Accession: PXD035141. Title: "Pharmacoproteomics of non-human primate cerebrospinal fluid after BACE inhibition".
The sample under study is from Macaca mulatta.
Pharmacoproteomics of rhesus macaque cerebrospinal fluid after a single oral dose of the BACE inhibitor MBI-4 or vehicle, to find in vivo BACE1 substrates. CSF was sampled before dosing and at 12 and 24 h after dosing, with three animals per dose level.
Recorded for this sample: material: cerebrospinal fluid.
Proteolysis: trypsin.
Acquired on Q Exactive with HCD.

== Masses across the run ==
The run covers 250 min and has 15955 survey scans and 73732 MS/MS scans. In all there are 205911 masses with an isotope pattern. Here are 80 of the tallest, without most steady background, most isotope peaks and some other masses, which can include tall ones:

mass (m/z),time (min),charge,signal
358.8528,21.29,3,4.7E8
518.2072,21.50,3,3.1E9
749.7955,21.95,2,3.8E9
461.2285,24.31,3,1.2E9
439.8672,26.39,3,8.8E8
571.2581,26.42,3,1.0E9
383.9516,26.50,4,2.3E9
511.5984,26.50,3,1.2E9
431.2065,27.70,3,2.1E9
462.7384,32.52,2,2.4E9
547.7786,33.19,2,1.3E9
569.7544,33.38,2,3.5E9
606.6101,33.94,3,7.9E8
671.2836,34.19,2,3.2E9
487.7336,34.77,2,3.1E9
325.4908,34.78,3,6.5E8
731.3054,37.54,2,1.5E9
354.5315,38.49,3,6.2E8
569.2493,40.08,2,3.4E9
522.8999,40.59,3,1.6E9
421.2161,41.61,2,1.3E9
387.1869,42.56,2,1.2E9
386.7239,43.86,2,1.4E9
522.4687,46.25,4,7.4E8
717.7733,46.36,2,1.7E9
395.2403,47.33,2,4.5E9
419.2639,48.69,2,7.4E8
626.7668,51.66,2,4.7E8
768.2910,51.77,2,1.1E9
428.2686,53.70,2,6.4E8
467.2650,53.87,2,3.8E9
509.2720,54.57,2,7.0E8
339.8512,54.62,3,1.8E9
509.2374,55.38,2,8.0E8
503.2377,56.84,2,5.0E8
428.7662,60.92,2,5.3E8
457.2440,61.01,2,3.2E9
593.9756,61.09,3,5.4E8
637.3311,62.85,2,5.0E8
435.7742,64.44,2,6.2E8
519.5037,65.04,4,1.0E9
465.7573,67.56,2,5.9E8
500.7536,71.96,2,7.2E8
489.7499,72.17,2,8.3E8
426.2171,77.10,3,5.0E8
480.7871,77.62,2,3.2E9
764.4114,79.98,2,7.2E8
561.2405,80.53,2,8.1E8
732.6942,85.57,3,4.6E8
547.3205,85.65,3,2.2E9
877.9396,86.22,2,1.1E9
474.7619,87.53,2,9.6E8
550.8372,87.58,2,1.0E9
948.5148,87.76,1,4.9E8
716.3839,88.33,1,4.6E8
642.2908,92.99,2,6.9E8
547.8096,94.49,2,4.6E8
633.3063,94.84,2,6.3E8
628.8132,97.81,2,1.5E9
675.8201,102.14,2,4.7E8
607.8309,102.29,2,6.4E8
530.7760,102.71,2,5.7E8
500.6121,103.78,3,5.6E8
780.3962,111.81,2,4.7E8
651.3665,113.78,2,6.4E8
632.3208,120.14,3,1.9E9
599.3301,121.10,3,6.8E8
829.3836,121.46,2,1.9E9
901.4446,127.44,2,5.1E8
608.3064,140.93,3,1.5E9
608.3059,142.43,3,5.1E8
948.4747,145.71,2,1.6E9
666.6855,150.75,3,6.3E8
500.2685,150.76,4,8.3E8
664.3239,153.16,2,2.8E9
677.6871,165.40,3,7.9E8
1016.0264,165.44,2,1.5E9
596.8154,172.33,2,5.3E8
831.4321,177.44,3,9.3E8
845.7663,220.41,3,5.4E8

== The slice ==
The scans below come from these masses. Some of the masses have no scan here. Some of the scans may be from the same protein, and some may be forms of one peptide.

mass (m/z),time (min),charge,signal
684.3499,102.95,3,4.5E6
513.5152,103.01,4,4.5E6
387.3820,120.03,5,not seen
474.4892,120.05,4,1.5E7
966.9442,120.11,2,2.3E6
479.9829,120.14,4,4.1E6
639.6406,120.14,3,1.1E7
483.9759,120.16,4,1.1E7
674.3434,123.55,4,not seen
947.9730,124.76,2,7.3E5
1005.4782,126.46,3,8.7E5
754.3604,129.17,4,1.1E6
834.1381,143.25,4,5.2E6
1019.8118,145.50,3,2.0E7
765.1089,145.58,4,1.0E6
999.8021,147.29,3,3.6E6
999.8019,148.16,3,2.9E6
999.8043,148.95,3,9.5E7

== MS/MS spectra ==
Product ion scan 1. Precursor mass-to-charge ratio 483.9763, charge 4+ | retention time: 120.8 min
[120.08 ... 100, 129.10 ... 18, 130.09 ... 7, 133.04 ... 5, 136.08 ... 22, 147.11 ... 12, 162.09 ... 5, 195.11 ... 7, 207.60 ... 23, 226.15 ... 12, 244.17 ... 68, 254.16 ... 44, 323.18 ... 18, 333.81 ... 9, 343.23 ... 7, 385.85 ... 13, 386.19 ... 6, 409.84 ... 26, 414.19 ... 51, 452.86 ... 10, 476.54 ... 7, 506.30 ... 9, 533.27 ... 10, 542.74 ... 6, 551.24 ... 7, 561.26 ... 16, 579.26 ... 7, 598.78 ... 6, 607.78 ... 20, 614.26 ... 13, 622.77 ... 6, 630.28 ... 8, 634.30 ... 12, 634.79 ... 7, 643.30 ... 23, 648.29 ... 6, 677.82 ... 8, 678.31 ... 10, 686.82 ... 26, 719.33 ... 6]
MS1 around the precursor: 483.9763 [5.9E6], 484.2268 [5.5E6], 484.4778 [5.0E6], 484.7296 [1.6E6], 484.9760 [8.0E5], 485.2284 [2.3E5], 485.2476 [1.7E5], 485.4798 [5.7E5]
Plausible peptides: {"RPC[Carbamidomethyl]FSALELDEAYVPK + a calcium ion in place of two protons (+37.947 Da) (site open)": 0.90}
Assigned peaks:
  147.11 y1
  244.17 y2
  343.23 y3
  506.30 y4
  551.24 y9(2+)
  607.78 y10(2+)
  643.30 y11(2+)
  686.82 y12(2+)
  254.16 b2
  414.19 b3
  207.60 b3(2+)
  561.26 b4
  648.29 b5
  719.33 b6
  614.26 b10(2+)
  129.10 y1-H2O
  130.09 y1-NH3
  226.15 y2-H2O
  598.78 y10-H2O(2+)
  634.30 y11-H2O(2+)
  634.79 y11-NH3(2+)
  677.82 y12-H2O(2+)
  678.31 y12-NH3(2+)
  630.28 b5-H2O
  120.08 immonium F
  133.04 immonium C(cam)
  136.08 immonium Y

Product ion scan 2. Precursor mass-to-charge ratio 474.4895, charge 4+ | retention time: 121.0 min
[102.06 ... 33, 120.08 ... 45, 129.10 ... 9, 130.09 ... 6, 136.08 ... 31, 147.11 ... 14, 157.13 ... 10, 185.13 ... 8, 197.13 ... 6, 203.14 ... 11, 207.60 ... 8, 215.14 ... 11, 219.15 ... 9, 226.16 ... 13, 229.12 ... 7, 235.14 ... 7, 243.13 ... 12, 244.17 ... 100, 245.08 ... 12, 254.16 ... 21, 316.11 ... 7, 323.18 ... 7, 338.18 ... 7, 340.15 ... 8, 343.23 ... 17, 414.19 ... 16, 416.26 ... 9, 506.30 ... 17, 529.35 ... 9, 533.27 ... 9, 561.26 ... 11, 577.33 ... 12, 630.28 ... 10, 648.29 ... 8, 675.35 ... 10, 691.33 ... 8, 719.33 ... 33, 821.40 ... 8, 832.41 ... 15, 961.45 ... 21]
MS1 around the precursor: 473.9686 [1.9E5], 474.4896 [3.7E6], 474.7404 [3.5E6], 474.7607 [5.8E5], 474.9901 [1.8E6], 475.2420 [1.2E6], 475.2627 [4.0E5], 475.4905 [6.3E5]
Against scan 1, the neutral mass is about 37.95 Da lighter. Recurring here: that scan's b3(2+), b4, b5, b6, y1, y2, y3 and y4.
Plausible peptides: {"RPC[Carbamidomethyl]FSALELDEAYVPK": 0.99}
Assigned peaks:
  147.11 y1
  244.17 y2
  343.23 y3
  506.30 y4
  577.33 y5
  821.40 y7
  254.16 b2
  414.19 b3
  207.60 b3(2+)
  561.26 b4
  648.29 b5
  719.33 b6
  832.41 b7
  961.45 b8
  129.10 y1-H2O
  130.09 y1-NH3
  226.16 y2-H2O
  630.28 b5-H2O
  533.27 a4
  691.33 a6
  157.13 int(AL-CO)
  185.13 int(AL)
  197.13 int(VP)
  215.14 int(LE-CO)
  229.12 int(LD)
  243.13 int(LE)
  245.08 int(DE)
  316.11 int(DEA)
  102.06 immonium E
  120.08 immonium F
  136.08 immonium Y

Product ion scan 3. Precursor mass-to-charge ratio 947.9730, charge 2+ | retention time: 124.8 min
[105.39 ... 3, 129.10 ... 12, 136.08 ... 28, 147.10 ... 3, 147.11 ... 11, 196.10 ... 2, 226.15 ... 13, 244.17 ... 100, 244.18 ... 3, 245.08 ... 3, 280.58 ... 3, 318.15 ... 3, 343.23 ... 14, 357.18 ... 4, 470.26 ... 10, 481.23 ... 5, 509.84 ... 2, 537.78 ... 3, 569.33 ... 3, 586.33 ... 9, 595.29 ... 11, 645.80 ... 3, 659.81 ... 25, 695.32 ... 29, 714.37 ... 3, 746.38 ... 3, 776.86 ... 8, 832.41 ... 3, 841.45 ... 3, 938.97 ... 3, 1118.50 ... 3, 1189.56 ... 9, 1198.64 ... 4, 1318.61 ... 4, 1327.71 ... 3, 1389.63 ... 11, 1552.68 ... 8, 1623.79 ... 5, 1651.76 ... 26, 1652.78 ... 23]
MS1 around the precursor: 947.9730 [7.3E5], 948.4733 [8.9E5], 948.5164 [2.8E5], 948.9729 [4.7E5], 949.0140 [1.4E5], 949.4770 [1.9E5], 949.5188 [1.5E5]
The same neutral mass as scan 2, at another charge, but 4 min later. Recurring here: that scan's b7, y1, y2 and y3.
Plausible peptides: {"RPC[Carbamidomethyl]FSALELDEAYVPK": 0.99}
Assigned peaks:
  147.11 y1
  244.17 y2
  343.23 y3
  832.41 b7
  481.23 b8(2+)
  537.78 b9(2+)
  1189.56 b10
  595.29 b10(2+)
  1318.61 b11
  659.81 b11(2+)
  1389.63 b12
  695.32 b12(2+)
  776.86 b13(2+)
  1651.76 b14
  129.10 y1-H2O
  226.15 y2-H2O
  1623.79 y14-H2O
  938.97 parent-H2O(2+)
  245.08 int(DE)
  136.08 immonium Y

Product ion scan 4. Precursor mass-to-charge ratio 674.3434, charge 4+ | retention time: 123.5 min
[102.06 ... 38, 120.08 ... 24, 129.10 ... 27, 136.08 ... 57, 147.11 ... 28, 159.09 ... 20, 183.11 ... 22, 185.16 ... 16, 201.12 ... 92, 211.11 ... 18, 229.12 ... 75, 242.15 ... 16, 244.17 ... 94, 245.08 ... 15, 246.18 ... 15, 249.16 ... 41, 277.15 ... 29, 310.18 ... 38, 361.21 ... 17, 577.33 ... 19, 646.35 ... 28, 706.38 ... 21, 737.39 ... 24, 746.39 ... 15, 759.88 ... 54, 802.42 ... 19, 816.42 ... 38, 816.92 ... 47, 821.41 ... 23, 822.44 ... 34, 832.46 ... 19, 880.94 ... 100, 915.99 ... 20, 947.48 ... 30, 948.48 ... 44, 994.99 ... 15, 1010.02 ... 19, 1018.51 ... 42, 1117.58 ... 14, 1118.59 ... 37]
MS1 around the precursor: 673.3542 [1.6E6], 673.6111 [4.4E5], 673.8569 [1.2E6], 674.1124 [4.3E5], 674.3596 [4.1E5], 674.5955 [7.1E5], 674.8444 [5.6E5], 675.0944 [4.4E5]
Against scan 3, the neutral mass is about 799.41 Da heavier. Recurring here: that scan's y1 and y2. Moved by the same mass, divided by the ion's charge: that scan's b8(2+) to 880.94 (b15(2+) here), b10(2+) to 994.99 (b17(2+) here).
Plausible peptides: {"TESLVNRRPC[Carbamidomethyl]FSALELDEAYVPK": 0.90}
Assigned peaks:
  147.11 y1
  244.17 y2
  577.33 y5
  706.38 y6
  821.41 y7
  759.88 b13(2+)
  816.42 b14(2+)
  880.94 b15(2+)
  994.99 b17(2+)
  129.10 y1-H2O
  102.06 immonium E
  120.08 immonium F
  136.08 immonium Y
  816.92 b14(2+) isotope

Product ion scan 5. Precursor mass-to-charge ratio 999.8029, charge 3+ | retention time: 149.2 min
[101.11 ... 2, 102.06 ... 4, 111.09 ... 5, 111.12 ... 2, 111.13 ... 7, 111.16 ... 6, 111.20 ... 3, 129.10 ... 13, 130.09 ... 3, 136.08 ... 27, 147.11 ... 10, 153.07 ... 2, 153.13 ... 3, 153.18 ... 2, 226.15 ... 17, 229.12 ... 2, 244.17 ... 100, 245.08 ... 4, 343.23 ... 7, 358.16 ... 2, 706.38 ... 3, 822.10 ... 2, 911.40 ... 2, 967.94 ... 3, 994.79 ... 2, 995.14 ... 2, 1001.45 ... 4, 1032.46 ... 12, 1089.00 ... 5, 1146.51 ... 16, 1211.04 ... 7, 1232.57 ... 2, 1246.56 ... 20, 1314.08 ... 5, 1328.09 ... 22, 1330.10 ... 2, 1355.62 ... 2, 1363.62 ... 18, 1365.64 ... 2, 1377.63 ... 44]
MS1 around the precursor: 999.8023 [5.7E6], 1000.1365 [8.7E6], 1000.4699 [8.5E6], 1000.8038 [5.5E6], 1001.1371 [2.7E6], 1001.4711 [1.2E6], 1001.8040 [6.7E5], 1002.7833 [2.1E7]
Plausible peptides: {"C[Pyro-carbamidomethyl]C[Carbamidomethyl]TESLVNRRPC[Carbamidomethyl]FSALELDEAYVPK": 0.35}
Assigned peaks:
  147.11 y1
  244.17 y2
  343.23 y3
  706.38 y6
  911.40 b15(2+)
  967.94 b16(2+)
  1032.46 b17(2+)
  1089.00 b18(2+)
  1146.51 b19(2+)
  1211.04 b20(2+)
  1246.56 b21(2+)
  1328.09 b22(2+)
  1377.63 b23(2+)
  129.10 y1-H2O
  130.09 y1-NH3
  226.15 y2-H2O
  229.12 int(LD)
  245.08 int(DE)
  358.16 int(ELD)
  101.11 immonium K
  102.06 immonium E
  136.08 immonium Y

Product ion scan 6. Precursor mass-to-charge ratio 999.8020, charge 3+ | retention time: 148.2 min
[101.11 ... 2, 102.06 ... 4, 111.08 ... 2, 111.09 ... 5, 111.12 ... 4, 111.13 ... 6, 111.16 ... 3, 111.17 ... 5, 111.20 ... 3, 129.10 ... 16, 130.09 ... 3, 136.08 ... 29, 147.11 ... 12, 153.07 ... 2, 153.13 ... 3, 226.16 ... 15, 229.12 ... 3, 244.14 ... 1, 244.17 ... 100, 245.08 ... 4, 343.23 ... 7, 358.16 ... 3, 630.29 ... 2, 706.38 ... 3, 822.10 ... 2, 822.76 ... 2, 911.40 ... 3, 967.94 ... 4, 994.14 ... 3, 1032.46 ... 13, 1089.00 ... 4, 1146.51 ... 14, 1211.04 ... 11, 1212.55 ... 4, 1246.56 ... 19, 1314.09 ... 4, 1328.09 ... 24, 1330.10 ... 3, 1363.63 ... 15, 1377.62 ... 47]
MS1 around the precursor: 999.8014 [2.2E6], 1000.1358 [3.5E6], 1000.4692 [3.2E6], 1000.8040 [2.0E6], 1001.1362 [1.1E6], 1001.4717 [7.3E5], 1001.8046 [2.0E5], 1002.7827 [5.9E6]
Plausible peptides: {"C[Pyro-carbamidomethyl]C[Carbamidomethyl]TESLVNRRPC[Carbamidomethyl]FSALELDEAYVPK": 0.35}
Assigned peaks:
  147.11 y1
  244.17 y2
  343.23 y3
  706.38 y6
  630.29 b10(2+)
  911.40 b15(2+)
  967.94 b16(2+)
  1032.46 b17(2+)
  1089.00 b18(2+)
  1146.51 b19(2+)
  1211.04 b20(2+)
  1246.56 b21(2+)
  1328.09 b22(2+)
  1377.62 b23(2+)
  129.10 y1-H2O
  130.09 y1-NH3
  226.16 y2-H2O
  994.14 parent-NH3(3+)
  229.12 int(LD)
  245.08 int(DE)
  101.11 immonium K
  102.06 immonium E
  136.08 immonium Y

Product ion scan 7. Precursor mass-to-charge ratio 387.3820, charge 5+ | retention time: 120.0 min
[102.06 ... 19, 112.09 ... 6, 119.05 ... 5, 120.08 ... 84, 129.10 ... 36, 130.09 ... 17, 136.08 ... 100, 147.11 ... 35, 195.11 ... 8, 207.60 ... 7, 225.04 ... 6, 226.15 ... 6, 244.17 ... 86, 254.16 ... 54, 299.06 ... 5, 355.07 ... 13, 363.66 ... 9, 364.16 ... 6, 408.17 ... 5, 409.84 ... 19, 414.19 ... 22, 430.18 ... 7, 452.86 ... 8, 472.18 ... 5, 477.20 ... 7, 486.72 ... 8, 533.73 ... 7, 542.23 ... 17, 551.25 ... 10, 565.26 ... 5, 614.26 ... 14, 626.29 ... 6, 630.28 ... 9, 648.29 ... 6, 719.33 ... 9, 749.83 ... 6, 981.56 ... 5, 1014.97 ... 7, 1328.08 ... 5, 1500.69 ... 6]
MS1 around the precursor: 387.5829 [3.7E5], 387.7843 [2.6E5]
The same neutral mass as scan 1, in a different charge state. A modification may sit on another residue here, which would move the fragments between the two sites. The peaks in common include that scan's b3, b3(2+), b5, b6, b10(2+), y1, y2 and y9(2+).
Plausible peptides: {"RPC[Carbamidomethyl]FSALELDEAYVPK with a calcium ion in place of two protons (+37.947 Da) (unlocalised)": 0.90}
Assigned peaks:
  147.11 y1
  244.17 y2
  430.18 y7(2+)
  486.72 y8(2+)
  551.25 y9(2+)
  254.16 b2
  414.19 b3
  207.60 b3(2+)
  648.29 b5
  719.33 b6
  614.26 b10(2+)
  129.10 y1-H2O
  130.09 y1-NH3
  226.15 y2-H2O
  542.23 y9-H2O(2+)
  630.28 b5-H2O
  102.06 immonium E
  112.09 immonium R-NH3
  120.08 immonium F
  136.08 immonium Y

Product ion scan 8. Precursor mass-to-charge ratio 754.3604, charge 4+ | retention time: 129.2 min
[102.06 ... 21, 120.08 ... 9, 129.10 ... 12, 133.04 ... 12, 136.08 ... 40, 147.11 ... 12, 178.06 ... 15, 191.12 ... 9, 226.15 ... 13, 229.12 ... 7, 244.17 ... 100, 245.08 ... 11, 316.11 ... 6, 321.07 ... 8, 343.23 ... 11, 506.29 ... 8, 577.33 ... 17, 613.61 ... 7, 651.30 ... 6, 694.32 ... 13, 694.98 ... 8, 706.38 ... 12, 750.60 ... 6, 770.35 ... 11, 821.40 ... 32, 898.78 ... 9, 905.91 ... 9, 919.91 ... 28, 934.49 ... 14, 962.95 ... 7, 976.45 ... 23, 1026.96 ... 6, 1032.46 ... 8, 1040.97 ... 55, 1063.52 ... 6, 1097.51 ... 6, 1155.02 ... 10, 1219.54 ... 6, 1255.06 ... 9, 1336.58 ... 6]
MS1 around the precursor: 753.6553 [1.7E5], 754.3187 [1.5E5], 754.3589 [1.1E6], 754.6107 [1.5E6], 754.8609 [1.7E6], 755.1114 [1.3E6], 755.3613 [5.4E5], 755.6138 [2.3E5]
Compared with scan 4, the neutral mass is about 320.07 Da heavier. The peaks in common include that scan's y1, y2, y5, y6 and y7. Moved by the same mass, divided by the ion's charge: that scan's b13(2+) to 919.91 (b15(2+) here), b14(2+) to 976.45 (b16(2+) here), b15(2+) to 1040.97 (b17(2+) here), b17(2+) to 1155.02 (b19(2+) here).
Plausible peptides: {"C[Carbamidomethyl]C[Carbamidomethyl]TESLVNRRPC[Carbamidomethyl]FSALELDEAYVPK": 0.90}
Assigned peaks:
  147.11 y1
  244.17 y2
  343.23 y3
  506.29 y4
  577.33 y5
  706.38 y6
  821.40 y7
  934.49 y8
  1063.52 y9
  898.78 y23(3+)
  321.07 b2
  919.91 b15(2+)
  613.61 b15(3+)
  976.45 b16(2+)
  651.30 b16(3+)
  1040.97 b17(2+)
  694.32 b17(3+)
  1097.51 b18(2+)
  1155.02 b19(2+)
  770.35 b19(3+)
  1219.54 b20(2+)
  1255.06 b21(2+)
  1336.58 b22(2+)
  129.10 y1-H2O
  226.15 y2-H2O
  1032.46 b17-NH3(2+)
  133.04 a1
  229.12 int(LD)
  245.08 int(DE)
  316.11 int(DEA)
  102.06 immonium E
  120.08 immonium F
  136.08 immonium Y

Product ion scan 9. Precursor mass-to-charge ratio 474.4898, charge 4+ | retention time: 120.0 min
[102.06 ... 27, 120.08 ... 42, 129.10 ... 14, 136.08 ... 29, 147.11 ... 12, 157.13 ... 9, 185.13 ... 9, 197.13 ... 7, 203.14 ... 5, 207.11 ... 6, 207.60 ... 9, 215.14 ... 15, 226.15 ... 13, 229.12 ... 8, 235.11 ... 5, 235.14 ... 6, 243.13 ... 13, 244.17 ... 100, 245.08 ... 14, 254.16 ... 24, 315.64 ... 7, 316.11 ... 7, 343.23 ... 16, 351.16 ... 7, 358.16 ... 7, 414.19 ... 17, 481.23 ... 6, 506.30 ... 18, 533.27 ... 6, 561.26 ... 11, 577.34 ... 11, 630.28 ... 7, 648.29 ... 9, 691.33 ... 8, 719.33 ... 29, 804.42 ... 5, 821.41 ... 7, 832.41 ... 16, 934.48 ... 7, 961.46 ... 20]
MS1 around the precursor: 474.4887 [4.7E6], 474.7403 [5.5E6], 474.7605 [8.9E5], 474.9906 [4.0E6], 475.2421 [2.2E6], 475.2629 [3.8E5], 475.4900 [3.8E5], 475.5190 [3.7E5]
The same precursor as scan 2. Recurring here: that scan's b7, b8, y1, y2, y3, y4, y5 and y7.
Plausible peptides: {"RPC[Carbamidomethyl]FSALELDEAYVPK": 0.99}
Assigned peaks:
  147.11 y1
  244.17 y2
  343.23 y3
  506.30 y4
  577.34 y5
  821.41 y7
  934.48 y8
  254.16 b2
  414.19 b3
  207.60 b3(2+)
  561.26 b4
  648.29 b5
  719.33 b6
  832.41 b7
  961.46 b8
  481.23 b8(2+)
  129.10 y1-H2O
  226.15 y2-H2O
  630.28 b5-H2O
  315.64 b5-H2O(2+)
  351.16 b6-H2O(2+)
  691.33 a6
  804.42 a7
  157.13 int(AL-CO)
  185.13 int(AL)
  197.13 int(VP)
  207.11 int(FS-CO)
  215.14 int(LE-CO)
  229.12 int(LD)
  235.11 int(FS)
  243.13 int(LE)
  245.08 int(DE)
  316.11 int(DEA)
  358.16 int(ELD)
  102.06 immonium E
  120.08 immonium F
  136.08 immonium Y

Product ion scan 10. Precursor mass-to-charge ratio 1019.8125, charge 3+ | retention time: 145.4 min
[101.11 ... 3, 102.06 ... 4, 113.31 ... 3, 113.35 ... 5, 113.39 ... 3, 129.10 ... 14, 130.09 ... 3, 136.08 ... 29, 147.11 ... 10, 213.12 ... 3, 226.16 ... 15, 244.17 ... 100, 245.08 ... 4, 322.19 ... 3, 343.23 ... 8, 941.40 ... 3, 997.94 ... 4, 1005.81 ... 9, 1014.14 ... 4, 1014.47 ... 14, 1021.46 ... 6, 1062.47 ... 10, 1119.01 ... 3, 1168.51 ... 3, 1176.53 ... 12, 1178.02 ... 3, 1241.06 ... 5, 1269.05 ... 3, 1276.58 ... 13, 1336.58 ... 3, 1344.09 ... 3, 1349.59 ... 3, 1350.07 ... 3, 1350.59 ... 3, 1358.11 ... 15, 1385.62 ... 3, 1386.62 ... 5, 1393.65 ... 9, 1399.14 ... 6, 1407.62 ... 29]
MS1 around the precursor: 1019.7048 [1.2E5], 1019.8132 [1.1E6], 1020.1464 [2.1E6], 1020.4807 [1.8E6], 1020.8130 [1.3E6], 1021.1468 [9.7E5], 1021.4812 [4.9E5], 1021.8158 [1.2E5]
Plausible peptides: none found

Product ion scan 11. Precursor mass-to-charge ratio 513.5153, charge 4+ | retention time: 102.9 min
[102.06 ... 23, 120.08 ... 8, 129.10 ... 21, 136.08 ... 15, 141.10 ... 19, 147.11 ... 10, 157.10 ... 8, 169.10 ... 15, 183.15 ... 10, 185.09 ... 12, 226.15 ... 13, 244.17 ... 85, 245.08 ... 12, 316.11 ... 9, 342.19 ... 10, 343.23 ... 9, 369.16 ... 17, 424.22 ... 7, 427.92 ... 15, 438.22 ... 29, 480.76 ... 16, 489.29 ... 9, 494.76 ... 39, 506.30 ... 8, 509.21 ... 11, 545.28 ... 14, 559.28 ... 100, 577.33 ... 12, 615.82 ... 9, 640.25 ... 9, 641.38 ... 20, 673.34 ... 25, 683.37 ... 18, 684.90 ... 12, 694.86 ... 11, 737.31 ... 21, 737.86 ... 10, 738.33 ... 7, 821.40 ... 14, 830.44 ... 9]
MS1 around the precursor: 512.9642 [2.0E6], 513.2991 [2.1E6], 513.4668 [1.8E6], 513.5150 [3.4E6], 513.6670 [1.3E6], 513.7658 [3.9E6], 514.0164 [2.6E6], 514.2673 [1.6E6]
Relative to scan 3, this peptide measures about 156.10 Da heavier. Recurring here: that scan's y1, y2 and y3. Shifted by that mass, divided by the ion's charge: scan 3's b8(2+) to 559.28 (b9(2+) here), b9(2+) to 615.82 (b10(2+) here), b10(2+) to 673.34 (b11(2+) here), b11(2+) to 737.86 (b12(2+) here).
Plausible peptides: {"RRPC[Carbamidomethyl]FSALELDEAYVPK": 0.99}
Assigned peaks:
  147.11 y1
  244.17 y2
  343.23 y3
  506.30 y4
  577.33 y5
  821.40 y7
  438.22 b7(2+)
  494.76 b8(2+)
  559.28 b9(2+)
  615.82 b10(2+)
  673.34 b11(2+)
  737.86 b12(2+)
  129.10 y1-H2O
  226.15 y2-H2O
  245.08 int(DE)
  316.11 int(DEA)
  102.06 immonium E
  120.08 immonium F
  136.08 immonium Y

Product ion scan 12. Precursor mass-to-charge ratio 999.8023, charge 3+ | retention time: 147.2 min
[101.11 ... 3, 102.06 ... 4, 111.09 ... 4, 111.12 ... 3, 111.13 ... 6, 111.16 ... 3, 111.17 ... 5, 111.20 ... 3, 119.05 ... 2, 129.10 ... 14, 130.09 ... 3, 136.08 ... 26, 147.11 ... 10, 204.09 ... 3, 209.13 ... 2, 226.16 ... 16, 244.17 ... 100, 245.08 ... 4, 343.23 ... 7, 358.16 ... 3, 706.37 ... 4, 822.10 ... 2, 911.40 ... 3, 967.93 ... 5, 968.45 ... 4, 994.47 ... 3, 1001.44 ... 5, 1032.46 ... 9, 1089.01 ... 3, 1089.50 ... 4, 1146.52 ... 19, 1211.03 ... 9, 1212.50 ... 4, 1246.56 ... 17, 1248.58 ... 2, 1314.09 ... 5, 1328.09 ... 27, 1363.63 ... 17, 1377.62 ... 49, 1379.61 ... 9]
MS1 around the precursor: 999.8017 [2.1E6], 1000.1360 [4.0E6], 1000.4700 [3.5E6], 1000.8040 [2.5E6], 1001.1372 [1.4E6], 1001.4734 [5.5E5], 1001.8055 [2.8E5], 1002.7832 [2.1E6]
Plausible peptides: {"C[Carbamidomethyl]C[Carbamidomethyl]TESLVN[Ammonia-loss]RRPC[Carbamidomethyl]FSALELDEAYVPK": 0.35}
Assigned peaks:
  147.11 y1
  244.17 y2
  343.23 y3
  706.37 y6
  911.40 b15(2+)
  967.93 b16(2+)
  1032.46 b17(2+)
  1089.01 b18(2+)
  1146.52 b19(2+)
  1211.03 b20(2+)
  1246.56 b21(2+)
  1328.09 b22(2+)
  1377.62 b23(2+)
  129.10 y1-H2O
  130.09 y1-NH3
  226.16 y2-H2O
  245.08 int(DE)
  358.16 int(ELD)
  101.11 immonium K
  102.06 immonium E
  136.08 immonium Y

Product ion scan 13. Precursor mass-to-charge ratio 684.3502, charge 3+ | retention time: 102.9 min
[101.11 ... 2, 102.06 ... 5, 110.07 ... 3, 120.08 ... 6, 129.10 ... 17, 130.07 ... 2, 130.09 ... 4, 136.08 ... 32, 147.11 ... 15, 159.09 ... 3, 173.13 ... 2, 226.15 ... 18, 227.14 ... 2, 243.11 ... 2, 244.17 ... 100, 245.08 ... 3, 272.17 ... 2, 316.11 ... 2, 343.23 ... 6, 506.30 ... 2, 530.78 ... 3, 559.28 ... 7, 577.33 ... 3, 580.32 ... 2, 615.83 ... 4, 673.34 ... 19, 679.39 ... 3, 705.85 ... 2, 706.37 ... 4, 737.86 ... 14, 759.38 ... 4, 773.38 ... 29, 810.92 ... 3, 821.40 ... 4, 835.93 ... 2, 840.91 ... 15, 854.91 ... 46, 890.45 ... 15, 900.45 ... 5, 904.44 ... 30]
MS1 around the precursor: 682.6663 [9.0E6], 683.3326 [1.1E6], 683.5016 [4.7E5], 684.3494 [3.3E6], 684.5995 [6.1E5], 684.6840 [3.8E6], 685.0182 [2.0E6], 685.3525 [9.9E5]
The same neutral mass as scan 11, at another charge and at about the same time. The peaks in common include that scan's b11(2+), b12(2+), y1, y2, y3, y4, y5 and y7.
Plausible peptides: {"RRPC[Carbamidomethyl]FSALELDEAYVPK": 0.99}
Assigned peaks:
  147.11 y1
  244.17 y2
  343.23 y3
  506.30 y4
  577.33 y5
  706.37 y6
  821.40 y7
  559.28 b9(2+)
  615.83 b10(2+)
  673.34 b11(2+)
  737.86 b12(2+)
  773.38 b13(2+)
  854.91 b14(2+)
  904.44 b15(2+)
  129.10 y1-H2O
  130.09 y1-NH3
  226.15 y2-H2O
  227.14 y2-NH3
  245.08 int(DE)
  316.11 int(DEA)
  101.11 immonium K
  102.06 immonium E
  120.08 immonium F
  136.08 immonium Y

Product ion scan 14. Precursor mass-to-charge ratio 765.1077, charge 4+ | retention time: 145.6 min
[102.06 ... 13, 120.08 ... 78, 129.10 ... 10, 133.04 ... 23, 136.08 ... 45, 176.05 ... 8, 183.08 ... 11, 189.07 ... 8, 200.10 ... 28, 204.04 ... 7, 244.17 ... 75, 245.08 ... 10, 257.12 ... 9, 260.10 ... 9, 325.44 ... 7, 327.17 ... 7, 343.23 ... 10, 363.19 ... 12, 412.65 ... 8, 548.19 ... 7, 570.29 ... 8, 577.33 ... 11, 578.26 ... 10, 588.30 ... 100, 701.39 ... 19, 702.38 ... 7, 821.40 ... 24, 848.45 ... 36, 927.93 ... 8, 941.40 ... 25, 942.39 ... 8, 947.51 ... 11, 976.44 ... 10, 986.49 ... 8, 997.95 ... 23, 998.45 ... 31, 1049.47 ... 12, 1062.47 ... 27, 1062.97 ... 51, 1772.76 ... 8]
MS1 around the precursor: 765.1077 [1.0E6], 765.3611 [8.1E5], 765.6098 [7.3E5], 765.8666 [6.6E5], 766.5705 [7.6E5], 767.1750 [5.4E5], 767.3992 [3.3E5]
Plausible peptides: {"[Carbamyl]-C[Carbamidomethyl]C[Carbamidomethyl]TESLVNRRPC[Carbamidomethyl]FSALELDEAYVPK": 0.25}
Assigned peaks:
  244.17 y2
  343.23 y3
  577.33 y5
  821.40 y7
  204.04 b1
  941.40 b15(2+)
  997.95 b16(2+)
  1062.47 b17(2+)
  129.10 y1-H2O
  176.05 a1
  245.08 int(DE)
  570.29 int(RRPC[Carbamidomethyl])
  102.06 immonium E
  120.08 immonium F
  133.04 immonium C(cam)
  136.08 immonium Y
  998.45 b16(2+) isotope
  1062.97 b17(2+) isotope

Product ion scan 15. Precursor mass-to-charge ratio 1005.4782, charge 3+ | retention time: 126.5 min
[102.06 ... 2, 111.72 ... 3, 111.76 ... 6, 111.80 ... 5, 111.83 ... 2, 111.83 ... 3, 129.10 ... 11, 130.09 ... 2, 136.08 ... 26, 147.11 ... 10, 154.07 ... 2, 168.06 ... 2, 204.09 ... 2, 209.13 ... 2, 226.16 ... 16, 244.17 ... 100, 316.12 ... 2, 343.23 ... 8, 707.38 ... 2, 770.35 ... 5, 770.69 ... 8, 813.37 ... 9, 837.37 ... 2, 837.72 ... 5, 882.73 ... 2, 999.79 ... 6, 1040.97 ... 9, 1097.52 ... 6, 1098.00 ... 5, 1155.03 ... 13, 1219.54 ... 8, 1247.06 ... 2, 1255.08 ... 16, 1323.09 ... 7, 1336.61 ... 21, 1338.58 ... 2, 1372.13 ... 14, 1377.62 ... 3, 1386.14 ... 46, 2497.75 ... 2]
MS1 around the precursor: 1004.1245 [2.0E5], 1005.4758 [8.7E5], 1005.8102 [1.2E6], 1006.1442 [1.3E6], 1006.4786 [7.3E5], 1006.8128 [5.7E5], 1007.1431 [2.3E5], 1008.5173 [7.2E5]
The same neutral mass as scan 8, at another charge, but 3 min earlier. Shared peaks include scan 8's b17(2+), b18(2+), b19(2+), b20(2+), b21(2+), y1, y2 and y3.
Plausible peptides: {"C[Carbamidomethyl]C[Carbamidomethyl]TESLVNRRPC[Carbamidomethyl]FSALELDEAYVPK": 0.90}
Assigned peaks:
  147.11 y1
  244.17 y2
  343.23 y3
  1040.97 b17(2+)
  1097.52 b18(2+)
  1155.03 b19(2+)
  1219.54 b20(2+)
  1255.08 b21(2+)
  1336.61 b22(2+)
  1386.14 b23(2+)
  129.10 y1-H2O
  130.09 y1-NH3
  226.16 y2-H2O
  1377.62 b23-NH3(2+)
  999.79 parent-NH3(3+)
  316.12 int(DEA)
  102.06 immonium E
  136.08 immonium Y

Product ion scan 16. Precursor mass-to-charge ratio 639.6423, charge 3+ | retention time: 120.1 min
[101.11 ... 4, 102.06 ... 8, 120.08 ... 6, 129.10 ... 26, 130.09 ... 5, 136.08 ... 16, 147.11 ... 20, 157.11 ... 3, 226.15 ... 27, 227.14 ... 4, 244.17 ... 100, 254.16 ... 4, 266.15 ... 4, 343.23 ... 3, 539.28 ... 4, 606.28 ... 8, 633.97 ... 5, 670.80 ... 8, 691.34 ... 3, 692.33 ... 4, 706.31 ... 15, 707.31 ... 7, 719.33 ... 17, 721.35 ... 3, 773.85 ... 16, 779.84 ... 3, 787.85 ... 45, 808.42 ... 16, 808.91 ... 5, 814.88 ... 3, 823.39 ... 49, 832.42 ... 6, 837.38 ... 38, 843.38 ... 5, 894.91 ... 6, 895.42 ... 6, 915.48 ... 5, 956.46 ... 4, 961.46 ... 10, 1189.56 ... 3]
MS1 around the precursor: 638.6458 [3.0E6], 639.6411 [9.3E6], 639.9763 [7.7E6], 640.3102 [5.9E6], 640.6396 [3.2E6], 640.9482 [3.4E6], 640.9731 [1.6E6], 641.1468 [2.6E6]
Compared with scan 3, the neutral mass is about 21.97 Da heavier. The peaks in common include that scan's b7, b10, y1, y2 and y3. Shifted by that mass, divided by the ion's charge: scan 3's b11(2+) to 670.80, b12(2+) to 706.31, b13(2+) to 787.85.
Plausible peptides: {"RPC[Carbamidomethyl]FSALELDEAYVPK with a sodium ion in place of a proton (+21.982 Da) (unlocalised)": 0.90}
Assigned peaks:
  147.11 y1
  244.17 y2
  343.23 y3
  843.38 y7
  956.46 y8
  254.16 b2
  719.33 b6
  832.42 b7
  961.46 b8
  1189.56 b10
  670.80 b11(2+)
  706.31 b12(2+)
  787.85 b13(2+)
  837.38 b14(2+)
  129.10 y1-H2O
  130.09 y1-NH3
  226.15 y2-H2O
  227.14 y2-NH3
  823.39 y14-H2O(2+)
  633.97 parent-NH3(3+)
  101.11 immonium K
  102.06 immonium E
  120.08 immonium F
  136.08 immonium Y

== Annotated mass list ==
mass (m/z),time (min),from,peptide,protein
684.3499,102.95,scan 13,RRPC[Carbamidomethyl]FSALELDEAYVPK,ALB
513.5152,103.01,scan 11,RRPC[Carbamidomethyl]FSALELDEAYVPK,ALB
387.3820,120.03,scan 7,RPC[Carbamidomethyl]FSALELDEAYVPK with a calcium ion in place of two protons (+37.947 Da) (unlocalised),ALB
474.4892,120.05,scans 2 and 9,RPC[Carbamidomethyl]FSALELDEAYVPK,ALB
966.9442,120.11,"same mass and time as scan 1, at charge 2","RPC[Carbamidomethyl]FSALELDEAYVPK and a calcium ion in place of two protons (+37.947 Da), position not fixed by the fragments",ALB
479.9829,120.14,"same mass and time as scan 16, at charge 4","RPC[Carbamidomethyl]FSALELDEAYVPK and a sodium ion in place of a proton (+21.982 Da), position not fixed by the fragments",ALB
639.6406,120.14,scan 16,"RPC[Carbamidomethyl]FSALELDEAYVPK plus a sodium ion in place of a proton (+21.982 Da), site not determined",ALB
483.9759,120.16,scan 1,"RPC[Carbamidomethyl]FSALELDEAYVPK plus a calcium ion in place of two protons (+37.947 Da), site not determined",ALB
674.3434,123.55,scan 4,TESLVNRRPC[Carbamidomethyl]FSALELDEAYVPK,ALB
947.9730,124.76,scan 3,RPC[Carbamidomethyl]FSALELDEAYVPK,ALB
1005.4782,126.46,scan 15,C[Carbamidomethyl]C[Carbamidomethyl]TESLVNRRPC[Carbamidomethyl]FSALELDEAYVPK,ALB
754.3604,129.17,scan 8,C[Carbamidomethyl]C[Carbamidomethyl]TESLVNRRPC[Carbamidomethyl]FSALELDEAYVPK,ALB
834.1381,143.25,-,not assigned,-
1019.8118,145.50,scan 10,not assigned,-
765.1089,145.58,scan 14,[Carbamyl]-C[Carbamidomethyl]C[Carbamidomethyl]TESLVNRRPC[Carbamidomethyl]FSALELDEAYVPK (only a guess),"ALB, if the peptide is right"
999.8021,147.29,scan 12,C[Carbamidomethyl]C[Carbamidomethyl]TESLVN[Ammonia-loss]RRPC[Carbamidomethyl]FSALELDEAYVPK (only a guess),"ALB, if the peptide is right"
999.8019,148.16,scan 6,C[Pyro-carbamidomethyl]C[Carbamidomethyl]TESLVNRRPC[Carbamidomethyl]FSALELDEAYVPK (only a guess),"ALB, if the peptide is right"
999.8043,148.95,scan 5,C[Pyro-carbamidomethyl]C[Carbamidomethyl]TESLVNRRPC[Carbamidomethyl]FSALELDEAYVPK (only a guess),"ALB, if the peptide is right"

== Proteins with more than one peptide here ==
- Scans 1, 2, 3, 4, 7, 8, 9, 11, 13, 15 and 16: 4 peptides of Albumin (ALB, Q28522). These scans cover residues 492-516 of its 600 residues. Scans 5, 6, 12 and 14 may belong here too.